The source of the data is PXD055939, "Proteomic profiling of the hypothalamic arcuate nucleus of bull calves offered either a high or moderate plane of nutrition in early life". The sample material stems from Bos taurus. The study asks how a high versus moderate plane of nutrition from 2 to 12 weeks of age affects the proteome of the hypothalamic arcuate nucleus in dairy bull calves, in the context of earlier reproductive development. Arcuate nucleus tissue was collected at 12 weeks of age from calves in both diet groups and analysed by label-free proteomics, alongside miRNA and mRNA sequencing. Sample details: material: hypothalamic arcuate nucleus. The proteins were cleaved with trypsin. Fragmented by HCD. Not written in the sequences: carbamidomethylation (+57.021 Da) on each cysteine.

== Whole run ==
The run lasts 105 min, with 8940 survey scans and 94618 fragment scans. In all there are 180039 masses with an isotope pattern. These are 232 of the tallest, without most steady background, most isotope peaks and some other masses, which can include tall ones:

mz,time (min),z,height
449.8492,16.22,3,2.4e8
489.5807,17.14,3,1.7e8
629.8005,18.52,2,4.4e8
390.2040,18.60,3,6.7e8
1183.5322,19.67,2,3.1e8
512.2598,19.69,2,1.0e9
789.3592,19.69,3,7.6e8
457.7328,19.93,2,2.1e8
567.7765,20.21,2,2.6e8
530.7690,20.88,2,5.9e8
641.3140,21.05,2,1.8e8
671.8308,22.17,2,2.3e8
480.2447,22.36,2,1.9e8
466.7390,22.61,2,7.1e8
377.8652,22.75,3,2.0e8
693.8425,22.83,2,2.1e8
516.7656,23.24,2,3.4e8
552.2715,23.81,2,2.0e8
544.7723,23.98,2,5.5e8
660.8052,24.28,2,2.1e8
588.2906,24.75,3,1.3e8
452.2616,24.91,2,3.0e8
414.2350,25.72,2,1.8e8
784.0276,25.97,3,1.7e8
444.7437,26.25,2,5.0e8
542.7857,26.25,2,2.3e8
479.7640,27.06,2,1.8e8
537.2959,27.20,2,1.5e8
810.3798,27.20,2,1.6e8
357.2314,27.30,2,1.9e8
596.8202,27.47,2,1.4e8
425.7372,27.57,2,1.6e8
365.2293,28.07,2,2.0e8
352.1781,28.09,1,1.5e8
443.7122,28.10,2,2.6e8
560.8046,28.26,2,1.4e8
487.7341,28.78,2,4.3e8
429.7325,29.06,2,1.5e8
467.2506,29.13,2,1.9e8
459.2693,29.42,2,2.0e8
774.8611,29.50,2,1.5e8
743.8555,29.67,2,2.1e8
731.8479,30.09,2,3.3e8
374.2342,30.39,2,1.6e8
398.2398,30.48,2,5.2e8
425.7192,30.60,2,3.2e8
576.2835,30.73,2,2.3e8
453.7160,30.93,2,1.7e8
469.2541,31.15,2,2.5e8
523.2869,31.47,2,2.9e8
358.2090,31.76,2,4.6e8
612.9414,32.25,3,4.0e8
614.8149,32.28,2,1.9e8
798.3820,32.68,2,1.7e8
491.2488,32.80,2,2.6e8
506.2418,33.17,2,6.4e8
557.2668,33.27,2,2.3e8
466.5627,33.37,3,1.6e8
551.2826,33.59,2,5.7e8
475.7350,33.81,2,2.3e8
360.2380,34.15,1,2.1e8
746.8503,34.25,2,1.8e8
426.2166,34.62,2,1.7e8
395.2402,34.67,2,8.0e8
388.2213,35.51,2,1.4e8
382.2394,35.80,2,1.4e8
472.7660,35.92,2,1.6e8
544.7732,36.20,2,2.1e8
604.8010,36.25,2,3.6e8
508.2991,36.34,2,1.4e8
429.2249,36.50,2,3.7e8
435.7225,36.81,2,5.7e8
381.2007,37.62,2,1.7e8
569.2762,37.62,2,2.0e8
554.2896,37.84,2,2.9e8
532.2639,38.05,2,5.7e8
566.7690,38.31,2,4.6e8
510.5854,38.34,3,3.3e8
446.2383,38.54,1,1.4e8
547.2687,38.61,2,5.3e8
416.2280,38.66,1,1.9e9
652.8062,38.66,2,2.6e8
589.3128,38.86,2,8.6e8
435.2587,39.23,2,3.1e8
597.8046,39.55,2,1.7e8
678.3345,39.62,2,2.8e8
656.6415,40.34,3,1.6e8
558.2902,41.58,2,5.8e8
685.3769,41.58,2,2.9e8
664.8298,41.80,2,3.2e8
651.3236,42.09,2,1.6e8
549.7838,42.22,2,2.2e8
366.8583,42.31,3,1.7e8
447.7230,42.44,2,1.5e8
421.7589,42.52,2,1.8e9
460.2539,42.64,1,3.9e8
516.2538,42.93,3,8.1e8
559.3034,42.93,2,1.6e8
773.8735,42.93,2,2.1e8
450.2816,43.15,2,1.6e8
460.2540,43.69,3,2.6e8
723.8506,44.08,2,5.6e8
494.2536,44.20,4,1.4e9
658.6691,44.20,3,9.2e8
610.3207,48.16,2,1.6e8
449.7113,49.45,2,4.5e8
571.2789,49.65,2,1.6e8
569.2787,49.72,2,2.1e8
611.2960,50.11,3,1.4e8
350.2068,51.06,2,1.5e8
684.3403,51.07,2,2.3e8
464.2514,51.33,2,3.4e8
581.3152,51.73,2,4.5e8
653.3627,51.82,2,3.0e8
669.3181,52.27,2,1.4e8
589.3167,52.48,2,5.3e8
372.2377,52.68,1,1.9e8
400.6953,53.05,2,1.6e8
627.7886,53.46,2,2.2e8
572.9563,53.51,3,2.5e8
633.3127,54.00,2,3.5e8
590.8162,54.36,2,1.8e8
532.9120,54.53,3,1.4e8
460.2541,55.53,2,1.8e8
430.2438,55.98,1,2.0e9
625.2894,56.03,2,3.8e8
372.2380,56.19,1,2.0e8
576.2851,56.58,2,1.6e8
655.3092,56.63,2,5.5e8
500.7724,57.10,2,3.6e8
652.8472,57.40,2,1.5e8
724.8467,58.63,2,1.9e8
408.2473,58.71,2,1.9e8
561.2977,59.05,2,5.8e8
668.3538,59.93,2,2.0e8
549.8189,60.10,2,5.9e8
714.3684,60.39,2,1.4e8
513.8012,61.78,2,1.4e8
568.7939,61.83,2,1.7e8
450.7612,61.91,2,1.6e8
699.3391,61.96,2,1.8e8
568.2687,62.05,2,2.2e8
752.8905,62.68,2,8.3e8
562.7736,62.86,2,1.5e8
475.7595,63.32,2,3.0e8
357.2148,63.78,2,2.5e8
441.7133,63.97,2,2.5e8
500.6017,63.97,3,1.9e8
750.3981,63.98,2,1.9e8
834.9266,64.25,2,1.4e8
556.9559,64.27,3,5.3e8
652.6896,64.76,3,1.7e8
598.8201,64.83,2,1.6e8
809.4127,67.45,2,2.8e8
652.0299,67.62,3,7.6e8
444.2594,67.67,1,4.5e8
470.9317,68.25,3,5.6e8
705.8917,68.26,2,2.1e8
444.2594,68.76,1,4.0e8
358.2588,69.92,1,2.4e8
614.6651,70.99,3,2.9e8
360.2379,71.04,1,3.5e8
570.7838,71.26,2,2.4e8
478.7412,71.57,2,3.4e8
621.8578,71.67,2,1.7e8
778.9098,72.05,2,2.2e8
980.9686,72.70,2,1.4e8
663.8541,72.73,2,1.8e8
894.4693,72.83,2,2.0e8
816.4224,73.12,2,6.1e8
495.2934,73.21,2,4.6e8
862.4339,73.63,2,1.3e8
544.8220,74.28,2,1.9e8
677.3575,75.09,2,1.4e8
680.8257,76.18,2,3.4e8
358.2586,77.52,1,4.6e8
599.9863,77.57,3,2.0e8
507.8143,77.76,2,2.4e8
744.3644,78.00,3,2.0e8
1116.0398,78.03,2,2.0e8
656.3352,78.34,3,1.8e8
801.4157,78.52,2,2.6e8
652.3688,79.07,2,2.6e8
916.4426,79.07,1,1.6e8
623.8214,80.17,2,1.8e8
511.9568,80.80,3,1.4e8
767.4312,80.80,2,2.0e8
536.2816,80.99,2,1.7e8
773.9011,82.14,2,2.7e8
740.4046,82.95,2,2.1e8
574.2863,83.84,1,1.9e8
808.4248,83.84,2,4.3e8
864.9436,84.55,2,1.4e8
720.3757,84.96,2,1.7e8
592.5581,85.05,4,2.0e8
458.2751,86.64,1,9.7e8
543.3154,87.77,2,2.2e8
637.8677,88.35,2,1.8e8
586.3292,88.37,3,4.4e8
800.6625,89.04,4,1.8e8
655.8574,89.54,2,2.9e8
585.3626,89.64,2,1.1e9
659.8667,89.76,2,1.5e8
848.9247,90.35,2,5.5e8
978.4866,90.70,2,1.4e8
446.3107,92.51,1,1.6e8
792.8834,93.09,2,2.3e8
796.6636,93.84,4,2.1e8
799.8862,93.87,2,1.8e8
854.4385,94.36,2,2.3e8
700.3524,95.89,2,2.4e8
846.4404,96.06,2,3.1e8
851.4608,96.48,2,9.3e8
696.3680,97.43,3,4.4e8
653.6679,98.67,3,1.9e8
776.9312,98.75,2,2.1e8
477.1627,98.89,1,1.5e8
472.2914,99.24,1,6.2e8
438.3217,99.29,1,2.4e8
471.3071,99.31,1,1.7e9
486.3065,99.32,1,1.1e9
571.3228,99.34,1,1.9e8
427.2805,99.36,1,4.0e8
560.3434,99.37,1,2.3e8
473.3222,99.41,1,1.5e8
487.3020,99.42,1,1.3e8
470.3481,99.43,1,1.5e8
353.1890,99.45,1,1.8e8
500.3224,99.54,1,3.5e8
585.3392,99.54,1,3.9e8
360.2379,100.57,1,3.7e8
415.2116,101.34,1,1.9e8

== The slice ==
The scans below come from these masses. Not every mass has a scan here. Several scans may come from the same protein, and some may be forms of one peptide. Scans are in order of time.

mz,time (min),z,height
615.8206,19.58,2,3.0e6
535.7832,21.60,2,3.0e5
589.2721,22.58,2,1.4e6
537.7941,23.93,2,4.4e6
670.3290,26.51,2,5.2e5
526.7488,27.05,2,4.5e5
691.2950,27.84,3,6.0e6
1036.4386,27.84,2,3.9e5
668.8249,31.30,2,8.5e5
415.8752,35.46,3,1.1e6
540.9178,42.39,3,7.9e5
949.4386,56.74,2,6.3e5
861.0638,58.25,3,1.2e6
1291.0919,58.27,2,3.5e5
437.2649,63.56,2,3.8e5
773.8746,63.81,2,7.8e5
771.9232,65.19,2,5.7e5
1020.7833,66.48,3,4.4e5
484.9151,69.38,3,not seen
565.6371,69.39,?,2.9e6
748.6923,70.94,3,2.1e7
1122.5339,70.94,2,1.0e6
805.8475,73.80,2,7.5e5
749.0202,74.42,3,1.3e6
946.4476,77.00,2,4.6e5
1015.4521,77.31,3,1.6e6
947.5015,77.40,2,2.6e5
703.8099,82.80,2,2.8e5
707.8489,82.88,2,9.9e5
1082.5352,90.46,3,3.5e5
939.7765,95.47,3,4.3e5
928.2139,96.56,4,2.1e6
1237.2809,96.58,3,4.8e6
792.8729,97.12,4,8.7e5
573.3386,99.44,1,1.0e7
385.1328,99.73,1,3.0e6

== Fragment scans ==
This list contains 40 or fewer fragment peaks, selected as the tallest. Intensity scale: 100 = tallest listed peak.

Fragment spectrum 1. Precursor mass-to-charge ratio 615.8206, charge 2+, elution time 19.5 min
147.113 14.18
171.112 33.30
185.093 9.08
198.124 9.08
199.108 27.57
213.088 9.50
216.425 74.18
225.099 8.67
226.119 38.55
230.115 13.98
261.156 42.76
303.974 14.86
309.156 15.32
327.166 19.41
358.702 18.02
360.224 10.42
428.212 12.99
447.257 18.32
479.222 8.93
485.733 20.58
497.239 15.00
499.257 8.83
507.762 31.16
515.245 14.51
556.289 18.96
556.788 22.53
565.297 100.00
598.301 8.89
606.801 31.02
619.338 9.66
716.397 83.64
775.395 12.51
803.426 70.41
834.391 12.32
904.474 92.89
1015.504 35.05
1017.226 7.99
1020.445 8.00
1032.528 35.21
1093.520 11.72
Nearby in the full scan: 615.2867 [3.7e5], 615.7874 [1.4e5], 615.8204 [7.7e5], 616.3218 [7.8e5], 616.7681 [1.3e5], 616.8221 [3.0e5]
Possible peptides:
  TPQTSPTASVNK | confident, 99%
Source protein: Family with sequence similarity 169 member A (FAM169A, A0A3Q1LX85)
Fragment ions: 147.113 y1, 171.112 a2, 185.093 SP internal, 198.124 PQ-CO internal, 199.108 b2, 226.119 PQ internal, 230.115 QT internal, 261.156 y2, 309.156 b3-H2O, 327.166 b3, 358.702 y7²⁺, 360.224 y3, 428.212 b4, 447.257 y4, 497.239 b5-H2O, 507.762 y10-H2O²⁺, 515.245 b5, 556.289 y11-H2O²⁺, 556.788 y11-NH3²⁺, 565.297 y11²⁺, 619.338 y6, 716.397 y7, 803.426 y8, 904.474 y9, 1015.504 y10-NH3, 1032.528 y10

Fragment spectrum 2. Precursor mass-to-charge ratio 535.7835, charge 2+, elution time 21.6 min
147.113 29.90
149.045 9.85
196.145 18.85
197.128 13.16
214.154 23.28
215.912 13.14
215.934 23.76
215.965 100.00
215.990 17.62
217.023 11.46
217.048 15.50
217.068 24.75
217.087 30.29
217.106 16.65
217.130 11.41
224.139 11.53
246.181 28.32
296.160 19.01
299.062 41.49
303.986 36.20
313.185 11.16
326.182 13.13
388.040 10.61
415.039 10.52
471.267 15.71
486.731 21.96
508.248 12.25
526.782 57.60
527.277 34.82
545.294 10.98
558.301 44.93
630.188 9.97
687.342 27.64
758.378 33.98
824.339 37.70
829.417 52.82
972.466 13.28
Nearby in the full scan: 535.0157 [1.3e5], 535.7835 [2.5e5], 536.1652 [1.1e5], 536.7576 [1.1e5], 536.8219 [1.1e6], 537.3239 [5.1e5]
Possible peptides:
  QLAAESGAPAR | confident, 99%
Source protein: RING-type E3 ubiquitin transferase (PJA2, A6QR43)
Fragment ions: 214.154 a2, 224.139 b2-H2O, 296.160 b3-NH3, 313.185 b3, 326.182 y3-NH3, 471.267 y5, 526.782 precursor-H2O²⁺, 558.301 y6, 687.342 y7, 758.378 y8, 829.417 y9

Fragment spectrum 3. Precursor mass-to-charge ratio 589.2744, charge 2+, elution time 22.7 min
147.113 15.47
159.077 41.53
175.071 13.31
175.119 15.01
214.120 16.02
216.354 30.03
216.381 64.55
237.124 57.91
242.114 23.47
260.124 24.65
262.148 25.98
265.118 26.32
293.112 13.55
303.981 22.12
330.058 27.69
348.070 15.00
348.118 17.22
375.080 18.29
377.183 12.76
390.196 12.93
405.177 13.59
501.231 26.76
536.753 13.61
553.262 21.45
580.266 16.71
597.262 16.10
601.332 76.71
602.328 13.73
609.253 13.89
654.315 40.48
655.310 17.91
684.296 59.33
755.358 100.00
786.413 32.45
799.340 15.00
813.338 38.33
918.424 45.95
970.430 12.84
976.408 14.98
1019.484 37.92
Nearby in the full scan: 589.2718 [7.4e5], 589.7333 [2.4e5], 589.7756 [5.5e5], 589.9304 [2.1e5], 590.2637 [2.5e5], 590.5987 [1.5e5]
Possible peptides:
  SATYTTYQDK | confident, 99%
Source protein: Isoform 3 of Membrane cofactor protein (CD46, Q6VE48-3) (or a close relative)
Fragment ions: 147.113 y1, 159.077 b2, 242.114 b3-H2O, 260.124 b3, 390.196 y3, 405.177 b4-H2O, 501.231 y8-H2O²⁺, 536.753 y9-H2O²⁺, 553.262 y4, 580.266 precursor-H2O²⁺, 654.315 y5, 755.358 y6, 918.424 y7

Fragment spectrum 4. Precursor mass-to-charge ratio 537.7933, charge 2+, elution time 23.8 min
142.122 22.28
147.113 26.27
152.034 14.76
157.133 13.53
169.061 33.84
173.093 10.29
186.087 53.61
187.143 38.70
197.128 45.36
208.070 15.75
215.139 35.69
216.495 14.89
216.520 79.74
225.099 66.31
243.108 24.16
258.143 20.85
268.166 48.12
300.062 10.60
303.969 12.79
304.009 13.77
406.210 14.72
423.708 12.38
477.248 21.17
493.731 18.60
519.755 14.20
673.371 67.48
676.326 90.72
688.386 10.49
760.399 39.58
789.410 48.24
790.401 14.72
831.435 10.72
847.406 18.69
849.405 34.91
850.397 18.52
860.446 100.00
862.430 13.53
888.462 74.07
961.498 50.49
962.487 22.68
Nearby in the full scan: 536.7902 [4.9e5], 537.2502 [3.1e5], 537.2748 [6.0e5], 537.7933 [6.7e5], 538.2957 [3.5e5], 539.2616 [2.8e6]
Possible peptides:
  ITAISQNEAK | confident, 99%
Source protein: Family with sequence similarity 169 member A (FAM169A, A0A3Q1LX85)
Fragment ions: 147.113 y1, 187.143 a2, 197.128 b2-H2O, 215.139 b2, 268.166 b3-H2O, 676.326 y6, 789.410 y7, 860.446 y8, 961.498 y9
Looks chimeric with: GQGASPVAMQK/2 at m/z 537.27, with 186.087 b2, 243.108 b3, 406.210 y3, 477.248 y4, 673.371 y6, 760.399 y7, 831.435 y8, 888.462 y9

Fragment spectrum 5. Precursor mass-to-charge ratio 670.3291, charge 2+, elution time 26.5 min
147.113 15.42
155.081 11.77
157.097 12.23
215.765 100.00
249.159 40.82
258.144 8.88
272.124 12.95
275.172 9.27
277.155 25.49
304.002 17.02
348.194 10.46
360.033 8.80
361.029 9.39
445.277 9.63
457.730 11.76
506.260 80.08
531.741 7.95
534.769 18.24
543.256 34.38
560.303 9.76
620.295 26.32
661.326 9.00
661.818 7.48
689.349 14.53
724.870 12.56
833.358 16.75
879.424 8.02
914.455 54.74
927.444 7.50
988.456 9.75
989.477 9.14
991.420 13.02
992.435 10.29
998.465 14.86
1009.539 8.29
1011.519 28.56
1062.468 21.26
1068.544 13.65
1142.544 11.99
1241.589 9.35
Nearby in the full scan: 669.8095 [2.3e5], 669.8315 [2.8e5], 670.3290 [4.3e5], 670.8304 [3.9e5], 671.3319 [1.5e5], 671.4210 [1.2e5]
Possible peptides:
  VGDGPPQEN(+0.98)GIQK | confident, 99%
Source protein: Oxysterol-binding protein (OSBPL2, E1BL67)
Fragment ions: 147.113 y1, 155.081 GP internal, 157.097 b2, 258.144 y2-NH3, 272.124 b3, 275.172 y2, 445.277 y4, 457.730 y8²⁺, 506.260 y9²⁺, 534.769 y10²⁺, 560.303 y5, 661.326 precursor-H2O²⁺, 661.818 precursor-NH3²⁺, 689.349 y6, 914.455 y8, 1011.519 y9, 1068.544 y10

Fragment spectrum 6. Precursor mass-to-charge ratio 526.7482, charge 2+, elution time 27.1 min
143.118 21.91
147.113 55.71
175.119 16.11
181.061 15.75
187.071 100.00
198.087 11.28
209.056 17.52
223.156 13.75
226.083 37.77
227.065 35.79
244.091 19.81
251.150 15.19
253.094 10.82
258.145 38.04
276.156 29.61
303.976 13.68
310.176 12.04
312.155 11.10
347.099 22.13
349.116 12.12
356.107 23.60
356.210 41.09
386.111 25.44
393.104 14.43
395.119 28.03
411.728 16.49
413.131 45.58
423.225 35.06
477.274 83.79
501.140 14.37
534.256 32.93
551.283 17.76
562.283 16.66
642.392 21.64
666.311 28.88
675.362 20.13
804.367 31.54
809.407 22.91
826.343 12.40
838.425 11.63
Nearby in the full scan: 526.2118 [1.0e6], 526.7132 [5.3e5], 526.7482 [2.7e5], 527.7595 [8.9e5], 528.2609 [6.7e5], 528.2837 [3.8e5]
Possible peptides:
  DQELEQYK | tentative, 60%
Source protein: Cytoplasmic dynein 2 light intermediate chain 1 (DYNC2LI1, Q32KV4), if the peptide is right
Fragment ions: 147.113 y1, 226.083 b2-H2O, 227.065 b2-NH3, 244.091 b2, 310.176 y2, 356.107 b3-NH3, 809.407 y6

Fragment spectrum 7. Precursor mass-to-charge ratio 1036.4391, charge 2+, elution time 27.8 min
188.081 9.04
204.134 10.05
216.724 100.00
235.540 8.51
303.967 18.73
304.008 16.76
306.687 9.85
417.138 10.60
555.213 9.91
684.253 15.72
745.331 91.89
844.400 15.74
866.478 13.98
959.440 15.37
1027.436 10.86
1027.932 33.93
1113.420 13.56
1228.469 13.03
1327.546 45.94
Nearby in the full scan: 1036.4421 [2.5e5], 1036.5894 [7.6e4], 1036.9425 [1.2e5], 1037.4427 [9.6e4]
Possible peptides:
  GSSDHAESENVDVPAEDEGK | fairly confident, 90%
Source protein: Interleukin enhancer binding factor 3 (ILF3, F1MMA0)
Fragment ions: 204.134 y2, 555.213 b6, 684.253 b7, 745.331 y7, 844.400 y8, 959.440 y9, 1027.436 precursor-H2O²⁺, 1027.932 precursor-NH3²⁺, 1228.469 b12, 1327.546 b13

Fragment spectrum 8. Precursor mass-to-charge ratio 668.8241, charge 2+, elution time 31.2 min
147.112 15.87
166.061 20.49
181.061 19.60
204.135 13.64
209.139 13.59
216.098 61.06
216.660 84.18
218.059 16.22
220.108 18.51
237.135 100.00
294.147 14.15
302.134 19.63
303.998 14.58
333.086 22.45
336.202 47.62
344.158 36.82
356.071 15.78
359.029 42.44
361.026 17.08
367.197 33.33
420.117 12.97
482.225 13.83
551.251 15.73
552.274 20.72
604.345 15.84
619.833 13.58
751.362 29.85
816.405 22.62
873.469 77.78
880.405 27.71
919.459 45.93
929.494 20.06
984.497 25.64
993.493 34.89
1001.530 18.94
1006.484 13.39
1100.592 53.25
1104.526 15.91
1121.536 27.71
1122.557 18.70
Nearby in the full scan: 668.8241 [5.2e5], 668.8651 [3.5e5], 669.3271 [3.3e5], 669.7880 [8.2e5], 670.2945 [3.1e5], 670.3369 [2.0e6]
Possible peptides:
  SQQLESLQEM(+15.99)K | confident, 99%
Source protein: Rab GTPase-binding effector protein 1 (RABEP1, F1MQH8)
Fragment ions: 147.112 y1, 216.098 b2, 294.147 y2, 344.158 b3, 551.251 y4, 552.274 y9-H2O²⁺, 751.362 y6, 816.405 y7-CH4SO, 880.405 y7, 929.494 y8-CH4SO, 993.493 y8, 1104.526 y9-NH3, 1121.536 y9
Looks chimeric with: VHVQPAVDTSGVK/2 at m/z 668.86, with 237.135 b2, 336.202 b3, 873.469 y9, 1001.530 y10, 1100.592 y11

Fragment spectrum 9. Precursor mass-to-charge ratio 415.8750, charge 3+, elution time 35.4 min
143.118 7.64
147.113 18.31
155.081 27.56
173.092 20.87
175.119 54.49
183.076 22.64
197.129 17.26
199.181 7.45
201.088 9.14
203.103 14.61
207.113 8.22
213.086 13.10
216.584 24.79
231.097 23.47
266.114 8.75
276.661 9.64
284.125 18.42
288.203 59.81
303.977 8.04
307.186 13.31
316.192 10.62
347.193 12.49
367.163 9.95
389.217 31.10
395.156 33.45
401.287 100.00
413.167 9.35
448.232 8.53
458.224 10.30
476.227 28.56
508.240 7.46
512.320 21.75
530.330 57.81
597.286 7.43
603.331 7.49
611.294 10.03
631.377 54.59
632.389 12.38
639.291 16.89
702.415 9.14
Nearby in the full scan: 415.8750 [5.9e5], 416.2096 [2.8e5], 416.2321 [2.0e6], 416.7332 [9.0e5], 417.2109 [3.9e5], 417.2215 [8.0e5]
Possible peptides:
  ELNHYLEAEK | fairly confident, 90%
Source protein: Rab GTPase-binding effector protein 1 (RABEP1, F1MQH8)
Fragment ions: 147.113 y1, 347.193 y3, 458.224 y4-H2O, 476.227 y4, 639.291 b5-H2O

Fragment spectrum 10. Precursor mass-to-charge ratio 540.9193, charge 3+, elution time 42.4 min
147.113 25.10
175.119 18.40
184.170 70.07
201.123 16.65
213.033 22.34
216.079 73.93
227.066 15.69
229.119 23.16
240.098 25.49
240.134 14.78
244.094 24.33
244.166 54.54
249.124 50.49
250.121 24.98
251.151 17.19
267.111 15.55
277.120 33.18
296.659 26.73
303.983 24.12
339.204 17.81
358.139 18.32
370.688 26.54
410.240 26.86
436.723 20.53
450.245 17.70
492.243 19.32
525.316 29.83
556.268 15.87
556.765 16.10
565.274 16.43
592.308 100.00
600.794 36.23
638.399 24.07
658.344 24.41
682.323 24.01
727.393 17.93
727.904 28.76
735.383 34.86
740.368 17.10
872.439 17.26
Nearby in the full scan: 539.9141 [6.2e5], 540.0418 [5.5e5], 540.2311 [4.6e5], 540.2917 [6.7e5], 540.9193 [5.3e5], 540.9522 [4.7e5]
Possible peptides:
  EQYAQEHGLDFQR | confident, 99%
Source protein: Phosphomevalonate kinase (PMVK, Q2KIU2)
Fragment ions: 175.119 y1, 240.098 b2-H2O, 436.723 y7²⁺, 450.245 y3, 492.243 y8-H2O²⁺, 556.268 y9-H2O²⁺, 556.765 y9-NH3²⁺, 565.274 y4, 600.794 y10²⁺, 682.323 y11²⁺, 735.383 y6, 872.439 y7

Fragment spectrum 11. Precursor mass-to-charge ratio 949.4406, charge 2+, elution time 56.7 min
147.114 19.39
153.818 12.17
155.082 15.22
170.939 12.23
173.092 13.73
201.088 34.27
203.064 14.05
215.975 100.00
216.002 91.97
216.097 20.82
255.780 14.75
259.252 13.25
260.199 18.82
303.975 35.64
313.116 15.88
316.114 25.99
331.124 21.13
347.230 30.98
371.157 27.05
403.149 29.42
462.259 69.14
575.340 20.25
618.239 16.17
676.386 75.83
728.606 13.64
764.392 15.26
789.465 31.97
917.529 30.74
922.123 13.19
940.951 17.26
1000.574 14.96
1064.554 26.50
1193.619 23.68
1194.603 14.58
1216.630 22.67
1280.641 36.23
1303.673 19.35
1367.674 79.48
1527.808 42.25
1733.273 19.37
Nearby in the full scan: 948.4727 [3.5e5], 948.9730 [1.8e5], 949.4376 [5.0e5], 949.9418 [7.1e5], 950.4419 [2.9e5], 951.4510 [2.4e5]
Possible peptides:
  AEDSQSSEM(+15.99)QLTIDSLK | confident, 99%
Source protein: Family with sequence similarity 169 member A (FAM169A, A0A3Q1LX85)
Fragment ions: 147.114 y1, 173.092 a2, 201.088 b2, 216.097 SQ internal, 260.199 y2, 313.116 DSQ-H2O internal, 316.114 b3, 331.124 DSQ internal, 347.230 y3, 403.149 b4, 462.259 y4, 575.340 y5, 618.239 b6, 676.386 y6, 789.465 y7, 917.529 y8, 1000.574 y9-CH4SO, 1064.554 y9, 1193.619 y10, 1280.641 y11, 1303.673 y12-CH4SO, 1367.674 y12

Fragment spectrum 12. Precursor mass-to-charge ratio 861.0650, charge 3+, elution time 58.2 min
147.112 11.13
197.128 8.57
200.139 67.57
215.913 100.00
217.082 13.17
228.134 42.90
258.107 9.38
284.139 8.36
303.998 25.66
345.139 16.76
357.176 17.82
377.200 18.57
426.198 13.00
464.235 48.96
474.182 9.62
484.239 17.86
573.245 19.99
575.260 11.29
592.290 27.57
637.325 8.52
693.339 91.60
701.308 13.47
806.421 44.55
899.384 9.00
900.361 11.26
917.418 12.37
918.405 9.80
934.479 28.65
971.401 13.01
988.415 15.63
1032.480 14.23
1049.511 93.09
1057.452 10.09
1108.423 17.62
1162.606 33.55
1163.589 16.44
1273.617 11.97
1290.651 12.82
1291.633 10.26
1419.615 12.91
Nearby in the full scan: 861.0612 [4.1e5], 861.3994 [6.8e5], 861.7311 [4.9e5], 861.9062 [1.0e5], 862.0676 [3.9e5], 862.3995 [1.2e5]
Possible peptides:
  NLSEEQSEASSEQLDQLTQSTEK | confident, 99%
Source protein: Family with sequence similarity 169 member A (FAM169A, A0A3Q1LX85)
Fragment ions: 147.112 y1, 200.139 a2, 217.082 SE internal, 228.134 b2, 258.107 EQ internal, 345.139 EQS internal, 357.176 QLD internal, 377.200 y3, 426.198 b4-H2O, 464.235 y4, 474.182 SEEQ internal, 573.245 b5, 575.260 y5-NH3, 592.290 y5, 637.325 y11-NH3²⁺, 693.339 y6, 701.308 b6, 806.421 y7, 899.384 b8-H2O, 900.361 b8-NH3, 934.479 y8, 971.401 b9-NH3, 988.415 b9, 1032.480 y9-NH3, 1049.511 y9, 1057.452 b10-H2O, 1162.606 y10, 1273.617 y11-NH3, 1290.651 y11

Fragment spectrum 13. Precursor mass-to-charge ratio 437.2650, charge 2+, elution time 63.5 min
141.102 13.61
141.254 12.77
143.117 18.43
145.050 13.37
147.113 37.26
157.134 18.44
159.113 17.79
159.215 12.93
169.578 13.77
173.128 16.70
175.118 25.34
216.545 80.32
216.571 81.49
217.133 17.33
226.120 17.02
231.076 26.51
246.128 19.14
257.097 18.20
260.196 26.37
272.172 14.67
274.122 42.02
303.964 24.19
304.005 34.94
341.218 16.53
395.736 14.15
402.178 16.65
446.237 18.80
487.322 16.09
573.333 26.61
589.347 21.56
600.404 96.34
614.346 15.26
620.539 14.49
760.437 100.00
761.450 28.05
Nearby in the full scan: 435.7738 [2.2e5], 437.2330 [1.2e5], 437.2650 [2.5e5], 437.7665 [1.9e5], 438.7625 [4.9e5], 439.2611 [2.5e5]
Possible peptides:
  LCLQVLK | fairly confident, 95%
Source protein: Ral GTPase activating protein non-catalytic subunit beta (RALGAPB, A0A3Q1MVU0)
Fragment ions: 147.113 y1, 246.128 a2, 260.196 y2, 274.122 b2, 341.218 LQV internal, 402.178 CLQ internal, 487.322 y4, 600.404 y5, 760.437 y6

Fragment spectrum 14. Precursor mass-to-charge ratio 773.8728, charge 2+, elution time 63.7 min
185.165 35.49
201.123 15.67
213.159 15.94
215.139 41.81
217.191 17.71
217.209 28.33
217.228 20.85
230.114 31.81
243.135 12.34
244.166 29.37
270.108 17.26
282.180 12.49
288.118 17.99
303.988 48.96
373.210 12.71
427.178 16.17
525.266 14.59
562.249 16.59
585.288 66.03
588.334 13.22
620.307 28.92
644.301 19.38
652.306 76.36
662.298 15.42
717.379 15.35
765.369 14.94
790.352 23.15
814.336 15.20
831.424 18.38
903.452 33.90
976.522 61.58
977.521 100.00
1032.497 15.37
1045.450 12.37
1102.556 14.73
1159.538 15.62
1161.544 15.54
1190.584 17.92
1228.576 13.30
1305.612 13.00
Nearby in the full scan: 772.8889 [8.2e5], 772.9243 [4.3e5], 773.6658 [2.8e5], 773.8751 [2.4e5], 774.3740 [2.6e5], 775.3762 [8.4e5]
Possible peptides:
  ELSDAQWEDVVQK | tentative, 45%
  EISDAQWEDVVQK | tentative, 45%
The I/L forms fit the peaks equally well.
Source protein: Male-enhanced antigen 1 (MEA1, Q29407)
Fragment ions under the best match: 215.139 a2, 243.135 b2, 427.178 b4-H2O, 588.334 y5, 644.301 b6, 717.379 y6, 765.369 precursor-NH3²⁺, 903.452 y7, 1102.556 y9

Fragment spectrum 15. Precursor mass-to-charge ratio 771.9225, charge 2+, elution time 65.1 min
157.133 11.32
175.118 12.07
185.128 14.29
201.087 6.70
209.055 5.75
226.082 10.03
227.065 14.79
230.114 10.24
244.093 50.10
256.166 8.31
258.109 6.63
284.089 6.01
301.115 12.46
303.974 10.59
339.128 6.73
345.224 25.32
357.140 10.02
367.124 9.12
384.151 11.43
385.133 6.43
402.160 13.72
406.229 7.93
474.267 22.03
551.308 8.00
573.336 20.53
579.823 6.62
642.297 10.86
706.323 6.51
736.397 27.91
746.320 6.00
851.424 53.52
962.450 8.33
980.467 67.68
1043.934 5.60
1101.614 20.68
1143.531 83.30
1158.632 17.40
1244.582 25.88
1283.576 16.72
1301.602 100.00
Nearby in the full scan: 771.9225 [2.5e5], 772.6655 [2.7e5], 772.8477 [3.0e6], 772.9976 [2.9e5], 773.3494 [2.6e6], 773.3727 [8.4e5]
Possible peptides:
  AIAEGPGSELLVGTTK | fairly confident, 90%
Source protein: Echinoderm microtubule-associated protein-like 3 (EML3, F6RJ80)
Fragment ions: 157.133 a2, 185.128 b2, 256.166 b3, 406.229 y4, 474.267 y9²⁺, 551.308 y11²⁺, 579.823 y12²⁺, 736.397 y15²⁺, 1101.614 y11, 1158.632 y12
Looks chimeric with: DQGTYEDYVEGLR/2 at m/z 772.85, with 175.118 y1, 244.093 b2, 301.115 b3, 345.224 y3, 402.160 b4, 573.336 y5, 851.424 y7, 980.467 y8, 1143.531 y9, 1244.582 y10, 1301.602 y11

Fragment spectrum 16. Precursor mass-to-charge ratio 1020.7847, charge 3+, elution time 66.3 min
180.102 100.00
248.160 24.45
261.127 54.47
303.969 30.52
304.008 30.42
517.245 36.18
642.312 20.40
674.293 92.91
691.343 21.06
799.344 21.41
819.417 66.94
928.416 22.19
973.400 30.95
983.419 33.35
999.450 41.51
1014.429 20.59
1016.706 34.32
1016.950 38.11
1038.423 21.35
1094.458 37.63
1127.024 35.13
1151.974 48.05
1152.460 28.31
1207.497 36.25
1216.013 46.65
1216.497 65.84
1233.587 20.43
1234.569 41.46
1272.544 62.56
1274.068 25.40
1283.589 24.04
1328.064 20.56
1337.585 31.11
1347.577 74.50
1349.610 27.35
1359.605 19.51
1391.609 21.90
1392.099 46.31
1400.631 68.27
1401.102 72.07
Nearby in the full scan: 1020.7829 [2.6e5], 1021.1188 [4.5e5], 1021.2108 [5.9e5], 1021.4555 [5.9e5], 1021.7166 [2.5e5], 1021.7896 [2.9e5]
Possible peptides:
  LM(+15.99)QQLQDLEECREELDTDEYEETK | fairly confident, 90%
Source protein: Protein LZIC (LZIC, Q3SZ96)
Fragment ions: 180.102 y3-H2O²⁺, 248.160 y2, 261.127 b2, 517.245 b4, 973.400 y15²⁺, 999.450 precursor-CH4SO³⁺, 1014.429 y8, 1094.458 y17²⁺, 1151.974 y18²⁺, 1207.497 y19-NH3²⁺, 1216.013 y19²⁺, 1272.544 y20²⁺, 1328.064 y21-NH3²⁺, 1391.609 y22-H2O²⁺, 1392.099 y22-NH3²⁺, 1400.631 y22²⁺

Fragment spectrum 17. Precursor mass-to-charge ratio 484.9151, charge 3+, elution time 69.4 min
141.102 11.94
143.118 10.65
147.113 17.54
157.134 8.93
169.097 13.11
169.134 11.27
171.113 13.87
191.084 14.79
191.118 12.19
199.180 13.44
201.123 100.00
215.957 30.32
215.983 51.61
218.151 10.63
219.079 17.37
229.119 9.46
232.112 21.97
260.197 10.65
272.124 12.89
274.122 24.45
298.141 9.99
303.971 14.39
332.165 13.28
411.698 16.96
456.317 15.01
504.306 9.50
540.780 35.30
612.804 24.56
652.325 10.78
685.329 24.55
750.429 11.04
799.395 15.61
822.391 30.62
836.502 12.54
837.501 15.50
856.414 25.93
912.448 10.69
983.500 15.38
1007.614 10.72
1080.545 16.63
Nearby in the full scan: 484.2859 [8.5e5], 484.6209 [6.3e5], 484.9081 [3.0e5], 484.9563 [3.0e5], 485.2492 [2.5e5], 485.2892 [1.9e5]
Possible peptides:
  LCVPAEWIHEAK | confident, 99%
Source protein: Nuclear pore complex protein Nup98-Nup96 (NUP98, E1BCV4)
Fragment ions: 147.113 y1, 201.123 y2-NH3, 218.151 y2, 274.122 b2, 298.141 PAE internal, 540.780 y9²⁺, 652.325 b6-H2O, 856.414 b7, 912.448 y7, 983.500 y8, 1080.545 y9

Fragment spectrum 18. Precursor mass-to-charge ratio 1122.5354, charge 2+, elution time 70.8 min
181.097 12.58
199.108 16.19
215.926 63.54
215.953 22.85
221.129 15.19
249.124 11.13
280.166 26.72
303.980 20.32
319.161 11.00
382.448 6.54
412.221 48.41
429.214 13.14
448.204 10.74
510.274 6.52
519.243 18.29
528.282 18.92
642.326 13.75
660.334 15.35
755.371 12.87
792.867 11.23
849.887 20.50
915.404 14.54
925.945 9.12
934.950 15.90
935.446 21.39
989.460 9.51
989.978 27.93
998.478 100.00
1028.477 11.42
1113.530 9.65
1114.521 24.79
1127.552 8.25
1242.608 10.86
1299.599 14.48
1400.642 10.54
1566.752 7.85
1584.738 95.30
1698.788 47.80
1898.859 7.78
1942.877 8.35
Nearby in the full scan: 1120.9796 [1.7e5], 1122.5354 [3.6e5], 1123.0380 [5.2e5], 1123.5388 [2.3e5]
Possible peptides:
  TFPTVNPSTGDVICHVAEGDK | confident, 99%
Source protein: Aldehyde dehydrogenase, mitochondrial (ALDH2, P20000)
Fragment ions: 181.097 PT-H2O internal, 199.108 PT internal, 221.129 a2, 249.124 b2, 319.161 y3, 412.221 PTVN internal, 429.214 b4-H2O, 448.204 y4, 519.243 y5, 528.282 b5-H2O, 642.326 b6-H2O, 660.334 b6, 755.371 y7, 792.867 y15²⁺, 849.887 y16²⁺, 915.404 y8, 989.460 y19-H2O²⁺, 989.978 y19-NH3²⁺, 998.478 y19²⁺, 1028.477 y9, 1113.530 precursor-H2O²⁺, 1127.552 y10, 1299.599 y12, 1400.642 y13, 1566.752 y15-H2O, 1584.738 y15, 1698.788 y16, 1898.859 y18

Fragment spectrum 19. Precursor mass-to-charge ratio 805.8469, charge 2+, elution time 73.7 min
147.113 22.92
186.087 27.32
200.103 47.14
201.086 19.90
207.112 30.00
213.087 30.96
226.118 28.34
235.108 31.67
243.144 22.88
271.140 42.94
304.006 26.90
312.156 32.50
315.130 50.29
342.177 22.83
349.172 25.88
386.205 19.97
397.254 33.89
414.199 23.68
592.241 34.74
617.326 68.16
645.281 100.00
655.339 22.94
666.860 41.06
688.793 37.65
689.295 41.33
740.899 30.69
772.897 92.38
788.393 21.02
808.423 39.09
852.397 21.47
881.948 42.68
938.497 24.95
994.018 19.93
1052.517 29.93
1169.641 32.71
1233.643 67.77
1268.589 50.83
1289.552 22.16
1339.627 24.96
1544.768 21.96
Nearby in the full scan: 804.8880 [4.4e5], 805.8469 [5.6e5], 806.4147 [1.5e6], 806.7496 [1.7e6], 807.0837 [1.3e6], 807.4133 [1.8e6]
Possible peptides:
  YASPEM(+15.99)CFLFSDK | fairly confident, 90%
Source protein: Adenylosuccinate lyase (ADSL, A3KN12)
Fragment ions: 147.113 y1, 207.112 a2, 235.108 b2, 349.172 y3, 645.281 y10²⁺, 688.793 y11²⁺, 689.295 y11²⁺ M+1, 1289.552 y10
Looks chimeric with: GGAEVQIFAPDVPQM(+15.99)HVIDHIK/3 at m/z 806.42, with 186.087 b3, 315.130 b4, 397.254 y3, 414.199 b5, 655.339 b7, 1233.643 y10

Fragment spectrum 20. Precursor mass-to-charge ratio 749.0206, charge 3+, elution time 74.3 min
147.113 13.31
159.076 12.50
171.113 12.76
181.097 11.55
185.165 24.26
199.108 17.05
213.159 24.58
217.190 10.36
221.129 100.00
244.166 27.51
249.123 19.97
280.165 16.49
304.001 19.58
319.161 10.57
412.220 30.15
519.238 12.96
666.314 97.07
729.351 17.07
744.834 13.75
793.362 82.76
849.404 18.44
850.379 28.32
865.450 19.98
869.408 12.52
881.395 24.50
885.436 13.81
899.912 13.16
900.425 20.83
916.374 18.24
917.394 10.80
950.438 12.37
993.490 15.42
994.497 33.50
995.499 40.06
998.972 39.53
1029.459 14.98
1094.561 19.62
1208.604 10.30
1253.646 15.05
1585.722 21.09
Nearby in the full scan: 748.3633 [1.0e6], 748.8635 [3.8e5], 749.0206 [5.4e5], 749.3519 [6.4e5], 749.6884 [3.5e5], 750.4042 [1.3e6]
Possible peptides: no confident match

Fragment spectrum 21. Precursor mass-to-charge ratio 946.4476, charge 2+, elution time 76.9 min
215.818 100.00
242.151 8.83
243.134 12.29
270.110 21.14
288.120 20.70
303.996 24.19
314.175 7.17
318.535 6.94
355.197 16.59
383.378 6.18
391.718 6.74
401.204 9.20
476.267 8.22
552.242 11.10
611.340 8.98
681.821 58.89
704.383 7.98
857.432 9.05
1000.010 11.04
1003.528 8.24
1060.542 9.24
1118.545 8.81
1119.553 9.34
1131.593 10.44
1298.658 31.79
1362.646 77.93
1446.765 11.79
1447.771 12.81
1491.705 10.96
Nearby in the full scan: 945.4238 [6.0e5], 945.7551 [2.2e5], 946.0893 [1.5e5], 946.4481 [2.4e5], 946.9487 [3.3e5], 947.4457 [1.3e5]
Possible peptides:
  ESALEPM(+15.99)N(+0.98)GEIIDDTLK | leaning, 75%
  ESALEP(+15.99)MN(+0.98)GEIIDDTLK | doubtful, 10%
The doubt is over which residue is modified.
Source protein: Family with sequence similarity 169 member A (FAM169A, A0A3Q1LX85)
Fragment ions under the best match: 243.134 LE internal, 270.110 b3-H2O, 288.120 b3, 401.204 b4, 476.267 y4, 681.821 y12²⁺, 704.383 y6, 1003.528 y9, 1118.545 y10, 1119.553 y10 M+1, 1362.646 y12, 1491.705 y13

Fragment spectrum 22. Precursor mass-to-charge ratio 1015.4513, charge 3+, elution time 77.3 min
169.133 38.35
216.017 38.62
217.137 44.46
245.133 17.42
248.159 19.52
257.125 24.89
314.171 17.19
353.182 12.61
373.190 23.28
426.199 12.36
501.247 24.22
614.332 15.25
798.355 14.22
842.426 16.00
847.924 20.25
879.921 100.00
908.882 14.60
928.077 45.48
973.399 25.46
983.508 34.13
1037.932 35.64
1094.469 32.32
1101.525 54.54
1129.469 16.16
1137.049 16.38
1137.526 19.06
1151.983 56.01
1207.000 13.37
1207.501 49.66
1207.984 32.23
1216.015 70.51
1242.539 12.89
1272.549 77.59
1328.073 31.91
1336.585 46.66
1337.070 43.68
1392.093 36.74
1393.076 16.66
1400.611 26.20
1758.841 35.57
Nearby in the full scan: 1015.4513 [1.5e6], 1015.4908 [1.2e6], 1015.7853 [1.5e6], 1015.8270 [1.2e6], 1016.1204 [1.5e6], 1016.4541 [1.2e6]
Compared with scan 16, this peptide measures about 16.00 Da lighter. Recurring here: scan 16's y2, y15²⁺, y17²⁺, y18²⁺, y19²⁺, y20²⁺ and y22²⁺. Shifted by that mass: scan 16's b2 to 245.133, b4 to 501.247.
Possible peptides:
  LMQQLQDLEECREELDTDEYEETK | confident, 99%
Source protein: Protein LZIC (LZIC, Q3SZ96)
Fragment ions: 217.137 a2, 245.133 b2, 248.159 y2, 257.125 QQ internal, 373.190 b3, 501.247 b4, 614.332 b5, 798.355 y6, 908.882 y14²⁺, 973.399 y15²⁺, 1037.932 y16²⁺, 1094.469 y17²⁺, 1129.469 y9, 1151.983 y18²⁺, 1207.000 y19-H2O²⁺, 1207.501 y19-NH3²⁺, 1216.015 y19²⁺, 1242.539 y10, 1272.549 y20²⁺, 1328.073 y21-NH3²⁺, 1336.585 y21²⁺, 1392.093 y22-NH3²⁺, 1400.611 y22²⁺

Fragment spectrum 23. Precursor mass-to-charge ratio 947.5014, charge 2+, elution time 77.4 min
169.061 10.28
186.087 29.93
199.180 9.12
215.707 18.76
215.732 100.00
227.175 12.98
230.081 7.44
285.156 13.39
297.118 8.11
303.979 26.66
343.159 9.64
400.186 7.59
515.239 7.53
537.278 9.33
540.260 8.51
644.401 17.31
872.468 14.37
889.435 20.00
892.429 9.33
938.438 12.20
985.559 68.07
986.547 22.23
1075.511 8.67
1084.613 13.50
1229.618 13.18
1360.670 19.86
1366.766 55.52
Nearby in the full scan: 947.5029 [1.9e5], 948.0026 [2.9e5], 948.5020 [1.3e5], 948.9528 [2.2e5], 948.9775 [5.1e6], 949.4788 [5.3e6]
Possible peptides:
  GQVDQPANVPDSILLEAK | fairly confident, 90%
Source protein: Pogo transposable element derived with ZNF domain (POGZ, E1BPS7)
Fragment ions: 169.061 b2-NH3, 186.087 b2, 285.156 b3, 343.159 QVD internal, 400.186 b4, 892.429 b9-NH3, 985.559 y9, 1084.613 y10, 1366.766 y13

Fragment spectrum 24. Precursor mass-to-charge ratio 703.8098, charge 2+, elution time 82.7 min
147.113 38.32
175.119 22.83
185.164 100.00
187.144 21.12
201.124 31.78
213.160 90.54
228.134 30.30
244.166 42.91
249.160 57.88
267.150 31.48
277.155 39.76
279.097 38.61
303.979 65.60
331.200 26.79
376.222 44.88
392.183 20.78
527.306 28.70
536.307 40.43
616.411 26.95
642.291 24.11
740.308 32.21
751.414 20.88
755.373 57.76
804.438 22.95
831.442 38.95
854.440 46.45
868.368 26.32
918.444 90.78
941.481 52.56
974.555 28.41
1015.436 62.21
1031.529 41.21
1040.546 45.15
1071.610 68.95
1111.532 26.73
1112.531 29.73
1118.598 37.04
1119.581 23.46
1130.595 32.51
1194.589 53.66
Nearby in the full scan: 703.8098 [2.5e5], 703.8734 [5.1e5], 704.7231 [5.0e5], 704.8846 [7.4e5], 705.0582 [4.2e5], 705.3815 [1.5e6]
Possible peptides:
  YDIFQDFDSEK | fairly confident, 90%
Source protein: Cytoplasmic dynein 2 light intermediate chain 1 (DYNC2LI1, Q32KV4)
Fragment ions: 147.113 y1, 279.097 b2, 392.183 b3, 740.308 y6, 868.368 y7, 1015.436 y8
Looks chimeric with: LNTLAHYQVPDGSVVALVSK/3 at m/z 704.39, with 228.134 b2, 941.481 b8, 974.555 y10, 1040.546 b9, 1071.610 y11

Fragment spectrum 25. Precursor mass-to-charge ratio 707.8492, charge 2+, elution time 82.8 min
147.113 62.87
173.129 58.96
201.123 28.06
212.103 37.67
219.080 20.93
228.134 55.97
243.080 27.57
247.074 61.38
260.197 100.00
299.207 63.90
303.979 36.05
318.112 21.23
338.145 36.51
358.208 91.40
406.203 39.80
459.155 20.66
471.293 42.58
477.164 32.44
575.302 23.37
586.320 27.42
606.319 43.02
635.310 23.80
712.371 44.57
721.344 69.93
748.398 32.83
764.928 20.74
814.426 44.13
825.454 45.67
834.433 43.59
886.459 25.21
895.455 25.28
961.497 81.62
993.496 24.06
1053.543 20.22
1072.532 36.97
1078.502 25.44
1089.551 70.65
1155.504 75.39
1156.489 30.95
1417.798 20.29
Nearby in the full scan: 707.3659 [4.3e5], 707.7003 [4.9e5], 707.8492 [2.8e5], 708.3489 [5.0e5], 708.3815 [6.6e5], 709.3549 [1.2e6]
Possible peptides:
  (+42.01)-SMTDLLHAEDIK | leaning, 70%
Source protein: Parvalbumin alpha (PVALB, Q0VCG3), if the peptide is right
Fragment ions: 147.113 y1, 243.080 b2-H2O, 260.197 y2, 338.145 HAE internal, 459.155 b4-H2O, 477.164 b4, 575.302 y5, 712.371 y6, 825.454 y7, 1053.543 y9, 1155.504 b10

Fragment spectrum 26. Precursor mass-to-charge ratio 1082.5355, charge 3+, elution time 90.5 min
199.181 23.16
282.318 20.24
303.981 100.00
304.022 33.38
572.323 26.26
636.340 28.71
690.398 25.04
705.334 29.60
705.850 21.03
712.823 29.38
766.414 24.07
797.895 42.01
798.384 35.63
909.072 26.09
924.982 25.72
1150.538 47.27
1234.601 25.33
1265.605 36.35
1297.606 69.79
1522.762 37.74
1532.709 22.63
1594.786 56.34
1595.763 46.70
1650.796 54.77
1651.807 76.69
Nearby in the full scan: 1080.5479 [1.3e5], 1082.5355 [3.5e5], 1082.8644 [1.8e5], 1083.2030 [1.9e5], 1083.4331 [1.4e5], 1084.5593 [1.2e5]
Possible peptides:
  LLCGGGAAADRGYFIQPTVFGDVQDGM(+15.99)TIAK selected as M+1 | tentative, 60%
Source protein: Aldehyde dehydrogenase, mitochondrial (ALDH2, P20000), if the peptide is right
Fragment ions: 199.181 a2, 636.340 y6, 705.334 b14²⁺, 797.895 y15²⁺, 1150.538 y11, 1297.606 y12, 1522.762 b15, 1594.786 y15, 1650.796 b16, 1651.807 b16 M+1

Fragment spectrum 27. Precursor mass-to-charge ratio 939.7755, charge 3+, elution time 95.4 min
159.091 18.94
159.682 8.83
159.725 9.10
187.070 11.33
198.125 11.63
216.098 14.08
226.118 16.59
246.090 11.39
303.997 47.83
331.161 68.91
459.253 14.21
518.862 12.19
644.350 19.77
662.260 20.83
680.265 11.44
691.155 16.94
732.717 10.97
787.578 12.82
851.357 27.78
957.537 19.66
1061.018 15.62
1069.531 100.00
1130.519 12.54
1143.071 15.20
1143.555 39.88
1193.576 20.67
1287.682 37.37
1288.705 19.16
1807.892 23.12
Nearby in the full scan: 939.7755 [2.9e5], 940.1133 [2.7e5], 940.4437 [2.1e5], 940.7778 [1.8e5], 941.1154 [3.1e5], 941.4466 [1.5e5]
Possible peptides:
  ADMNTFPNFTFEDPKFEVVEKPQS | fairly confident, 90%
Source protein: ATP synthase peripheral stalk subunit F6, mitochondrial (ATP5PF, P02721)
Fragment ions: 187.070 b2, 216.098 y2-H2O, 226.118 PQ internal, 246.090 MN internal, 331.161 y3, 459.253 y4, 644.350 y11²⁺, 662.260 b6-H2O, 680.265 b6, 1061.018 y18-NH3²⁺, 1069.531 y18²⁺, 1143.071 y19²⁺, 1193.576 y20²⁺, 1287.682 y11

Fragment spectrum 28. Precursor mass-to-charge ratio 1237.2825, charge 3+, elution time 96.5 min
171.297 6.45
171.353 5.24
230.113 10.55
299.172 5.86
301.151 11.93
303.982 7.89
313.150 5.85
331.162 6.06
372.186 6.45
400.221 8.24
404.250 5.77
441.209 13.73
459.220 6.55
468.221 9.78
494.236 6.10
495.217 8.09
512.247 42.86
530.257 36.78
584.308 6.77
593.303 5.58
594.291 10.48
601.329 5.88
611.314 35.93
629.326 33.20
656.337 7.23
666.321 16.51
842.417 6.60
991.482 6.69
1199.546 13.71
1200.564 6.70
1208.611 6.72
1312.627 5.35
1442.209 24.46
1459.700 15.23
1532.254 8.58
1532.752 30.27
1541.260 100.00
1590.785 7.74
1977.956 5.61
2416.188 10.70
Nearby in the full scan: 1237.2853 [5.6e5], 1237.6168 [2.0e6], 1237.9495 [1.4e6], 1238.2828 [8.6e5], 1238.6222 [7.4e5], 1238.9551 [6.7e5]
Possible peptides:
  SAATQAVPTPNQQPEVLYNQIFINNEWHDAVSK | fairly confident, 90%
Source protein: Aldehyde dehydrogenase, mitochondrial (ALDH2, P20000)
Fragment ions: 230.113 b3, 299.172 QAV internal, 301.151 ATQ internal, 313.150 b4-H2O, 331.162 b4, 372.186 AATQ internal, 400.221 TQAV internal, 404.250 y4, 441.209 b5-H2O, 459.220 b5, 468.221 PNQQ internal, 512.247 b6-H2O, 530.257 b6, 601.329 a7, 611.314 b7-H2O, 629.326 b7, 656.337 y6, 666.321 PTPNQQ internal, 842.417 y7, 1199.546 y10, 1208.611 y20²⁺, 1312.627 y11, 1442.209 y24²⁺, 1459.700 y12, 1532.254 y26-H2O²⁺, 1532.752 y26-NH3²⁺, 1541.260 y26²⁺, 1590.785 y27²⁺, 1977.956 y16, 2416.188 y20

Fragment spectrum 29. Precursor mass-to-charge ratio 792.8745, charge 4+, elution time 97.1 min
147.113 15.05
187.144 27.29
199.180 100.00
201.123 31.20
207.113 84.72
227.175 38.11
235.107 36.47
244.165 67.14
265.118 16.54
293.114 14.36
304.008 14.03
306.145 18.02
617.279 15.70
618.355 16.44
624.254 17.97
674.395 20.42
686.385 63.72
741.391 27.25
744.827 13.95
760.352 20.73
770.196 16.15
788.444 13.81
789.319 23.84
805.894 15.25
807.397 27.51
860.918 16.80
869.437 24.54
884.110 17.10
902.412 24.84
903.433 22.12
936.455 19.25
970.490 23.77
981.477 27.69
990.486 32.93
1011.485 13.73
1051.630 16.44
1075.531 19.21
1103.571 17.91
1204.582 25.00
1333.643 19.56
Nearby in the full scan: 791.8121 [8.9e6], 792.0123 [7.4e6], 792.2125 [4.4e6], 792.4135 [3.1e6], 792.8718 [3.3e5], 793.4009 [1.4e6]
Possible peptides:
  AYAANSHQEQM(+15.99)LAQYIESFTQGSIEAHK | fairly confident, 90%
Source protein: Dipeptidyl peptidase 3 (DPP3, A0AAA9T7D8)
Fragment ions: 147.113 y1, 207.113 a2, 235.107 b2, 306.145 b3, 624.254 b11²⁺, 741.391 y7, 860.918 y15-NH3²⁺, 869.437 y8, 970.490 y9, 1204.582 y11, 1333.643 y12

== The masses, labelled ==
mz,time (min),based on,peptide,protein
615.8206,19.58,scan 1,TPQTSPTASVNK,FAM169A
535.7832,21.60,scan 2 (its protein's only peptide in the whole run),QLAAESGAPAR,PJA2 (rests on one peptide)
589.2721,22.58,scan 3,SATYTTYQDK,CD46 (or a close relative)
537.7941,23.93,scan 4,ITAISQNEAK,FAM169A
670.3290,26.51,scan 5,VGDGPPQEN(+0.98)GIQK,OSBPL2
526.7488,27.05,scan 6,DQELEQYK (uncertain),"DYNC2LI1, if the peptide is right"
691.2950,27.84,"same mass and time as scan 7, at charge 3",GSSDHAESENVDVPAEDEGK,ILF3
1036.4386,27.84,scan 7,GSSDHAESENVDVPAEDEGK,ILF3
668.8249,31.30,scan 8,SQQLESLQEM(+15.99)K,RABEP1
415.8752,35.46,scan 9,ELNHYLEAEK,RABEP1
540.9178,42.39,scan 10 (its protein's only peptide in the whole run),EQYAQEHGLDFQR,PMVK (rests on one peptide)
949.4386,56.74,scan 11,AEDSQSSEM(+15.99)QLTIDSLK,FAM169A
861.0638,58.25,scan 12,NLSEEQSEASSEQLDQLTQSTEK,FAM169A
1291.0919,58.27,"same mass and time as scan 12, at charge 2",NLSEEQSEASSEQLDQLTQSTEK,FAM169A
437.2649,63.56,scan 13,LCLQVLK,RALGAPB
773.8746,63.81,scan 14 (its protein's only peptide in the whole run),ELSDAQWEDVVQK (I or L uncertain),MEA1 (rests on one peptide)
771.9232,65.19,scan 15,AIAEGPGSELLVGTTK,EML3
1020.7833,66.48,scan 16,LM(+15.99)QQLQDLEECREELDTDEYEETK,LZIC
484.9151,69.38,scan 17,LCVPAEWIHEAK,NUP98
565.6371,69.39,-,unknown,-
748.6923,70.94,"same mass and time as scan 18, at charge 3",TFPTVNPSTGDVICHVAEGDK,ALDH2
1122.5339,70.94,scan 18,TFPTVNPSTGDVICHVAEGDK,ALDH2
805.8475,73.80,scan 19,YASPEM(+15.99)CFLFSDK,ADSL
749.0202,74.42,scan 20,unknown,-
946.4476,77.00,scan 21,ESALEPM(+15.99)N(+0.98)GEIIDDTLK (site uncertain),FAM169A
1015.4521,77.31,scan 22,LMQQLQDLEECREELDTDEYEETK,LZIC
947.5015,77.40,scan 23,GQVDQPANVPDSILLEAK,POGZ
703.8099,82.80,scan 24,YDIFQDFDSEK,DYNC2LI1
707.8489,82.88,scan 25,(+42.01)-SMTDLLHAEDIK (uncertain),"PVALB, if the peptide is right"
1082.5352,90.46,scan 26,LLCGGGAAADRGYFIQPTVFGDVQDGM(+15.99)TIAK selected as M+1 (uncertain),"ALDH2, if the peptide is right"
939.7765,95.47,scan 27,ADMNTFPNFTFEDPKFEVVEKPQS,ATP5PF
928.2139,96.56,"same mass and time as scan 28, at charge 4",SAATQAVPTPNQQPEVLYNQIFINNEWHDAVSK,ALDH2
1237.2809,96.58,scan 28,SAATQAVPTPNQQPEVLYNQIFINNEWHDAVSK,ALDH2
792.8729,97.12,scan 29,AYAANSHQEQM(+15.99)LAQYIESFTQGSIEAHK,DPP3
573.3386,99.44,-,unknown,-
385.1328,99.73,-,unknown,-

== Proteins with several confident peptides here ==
- Scans 1, 4, 11, 12 and 21: 5 peptides of Family with sequence similarity 169 member A (FAM169A, A0A3Q1LX85). These scans cover residues 280-289, 308-324, 372-383, 436-452 and 624-646 of its 685 residues.
- Scans 8 and 9: 2 peptides of Rab GTPase-binding effector protein 1 (RABEP1, F1MQH8). These scans cover residues 219-228 and 766-776 of its 862 residues.
- Scans 18 and 28: 2 peptides of Aldehyde dehydrogenase, mitochondrial (ALDH2, P20000). These scans cover residues 22-54 and 56-76 of its 520 residues. Scan 26 may belong here too.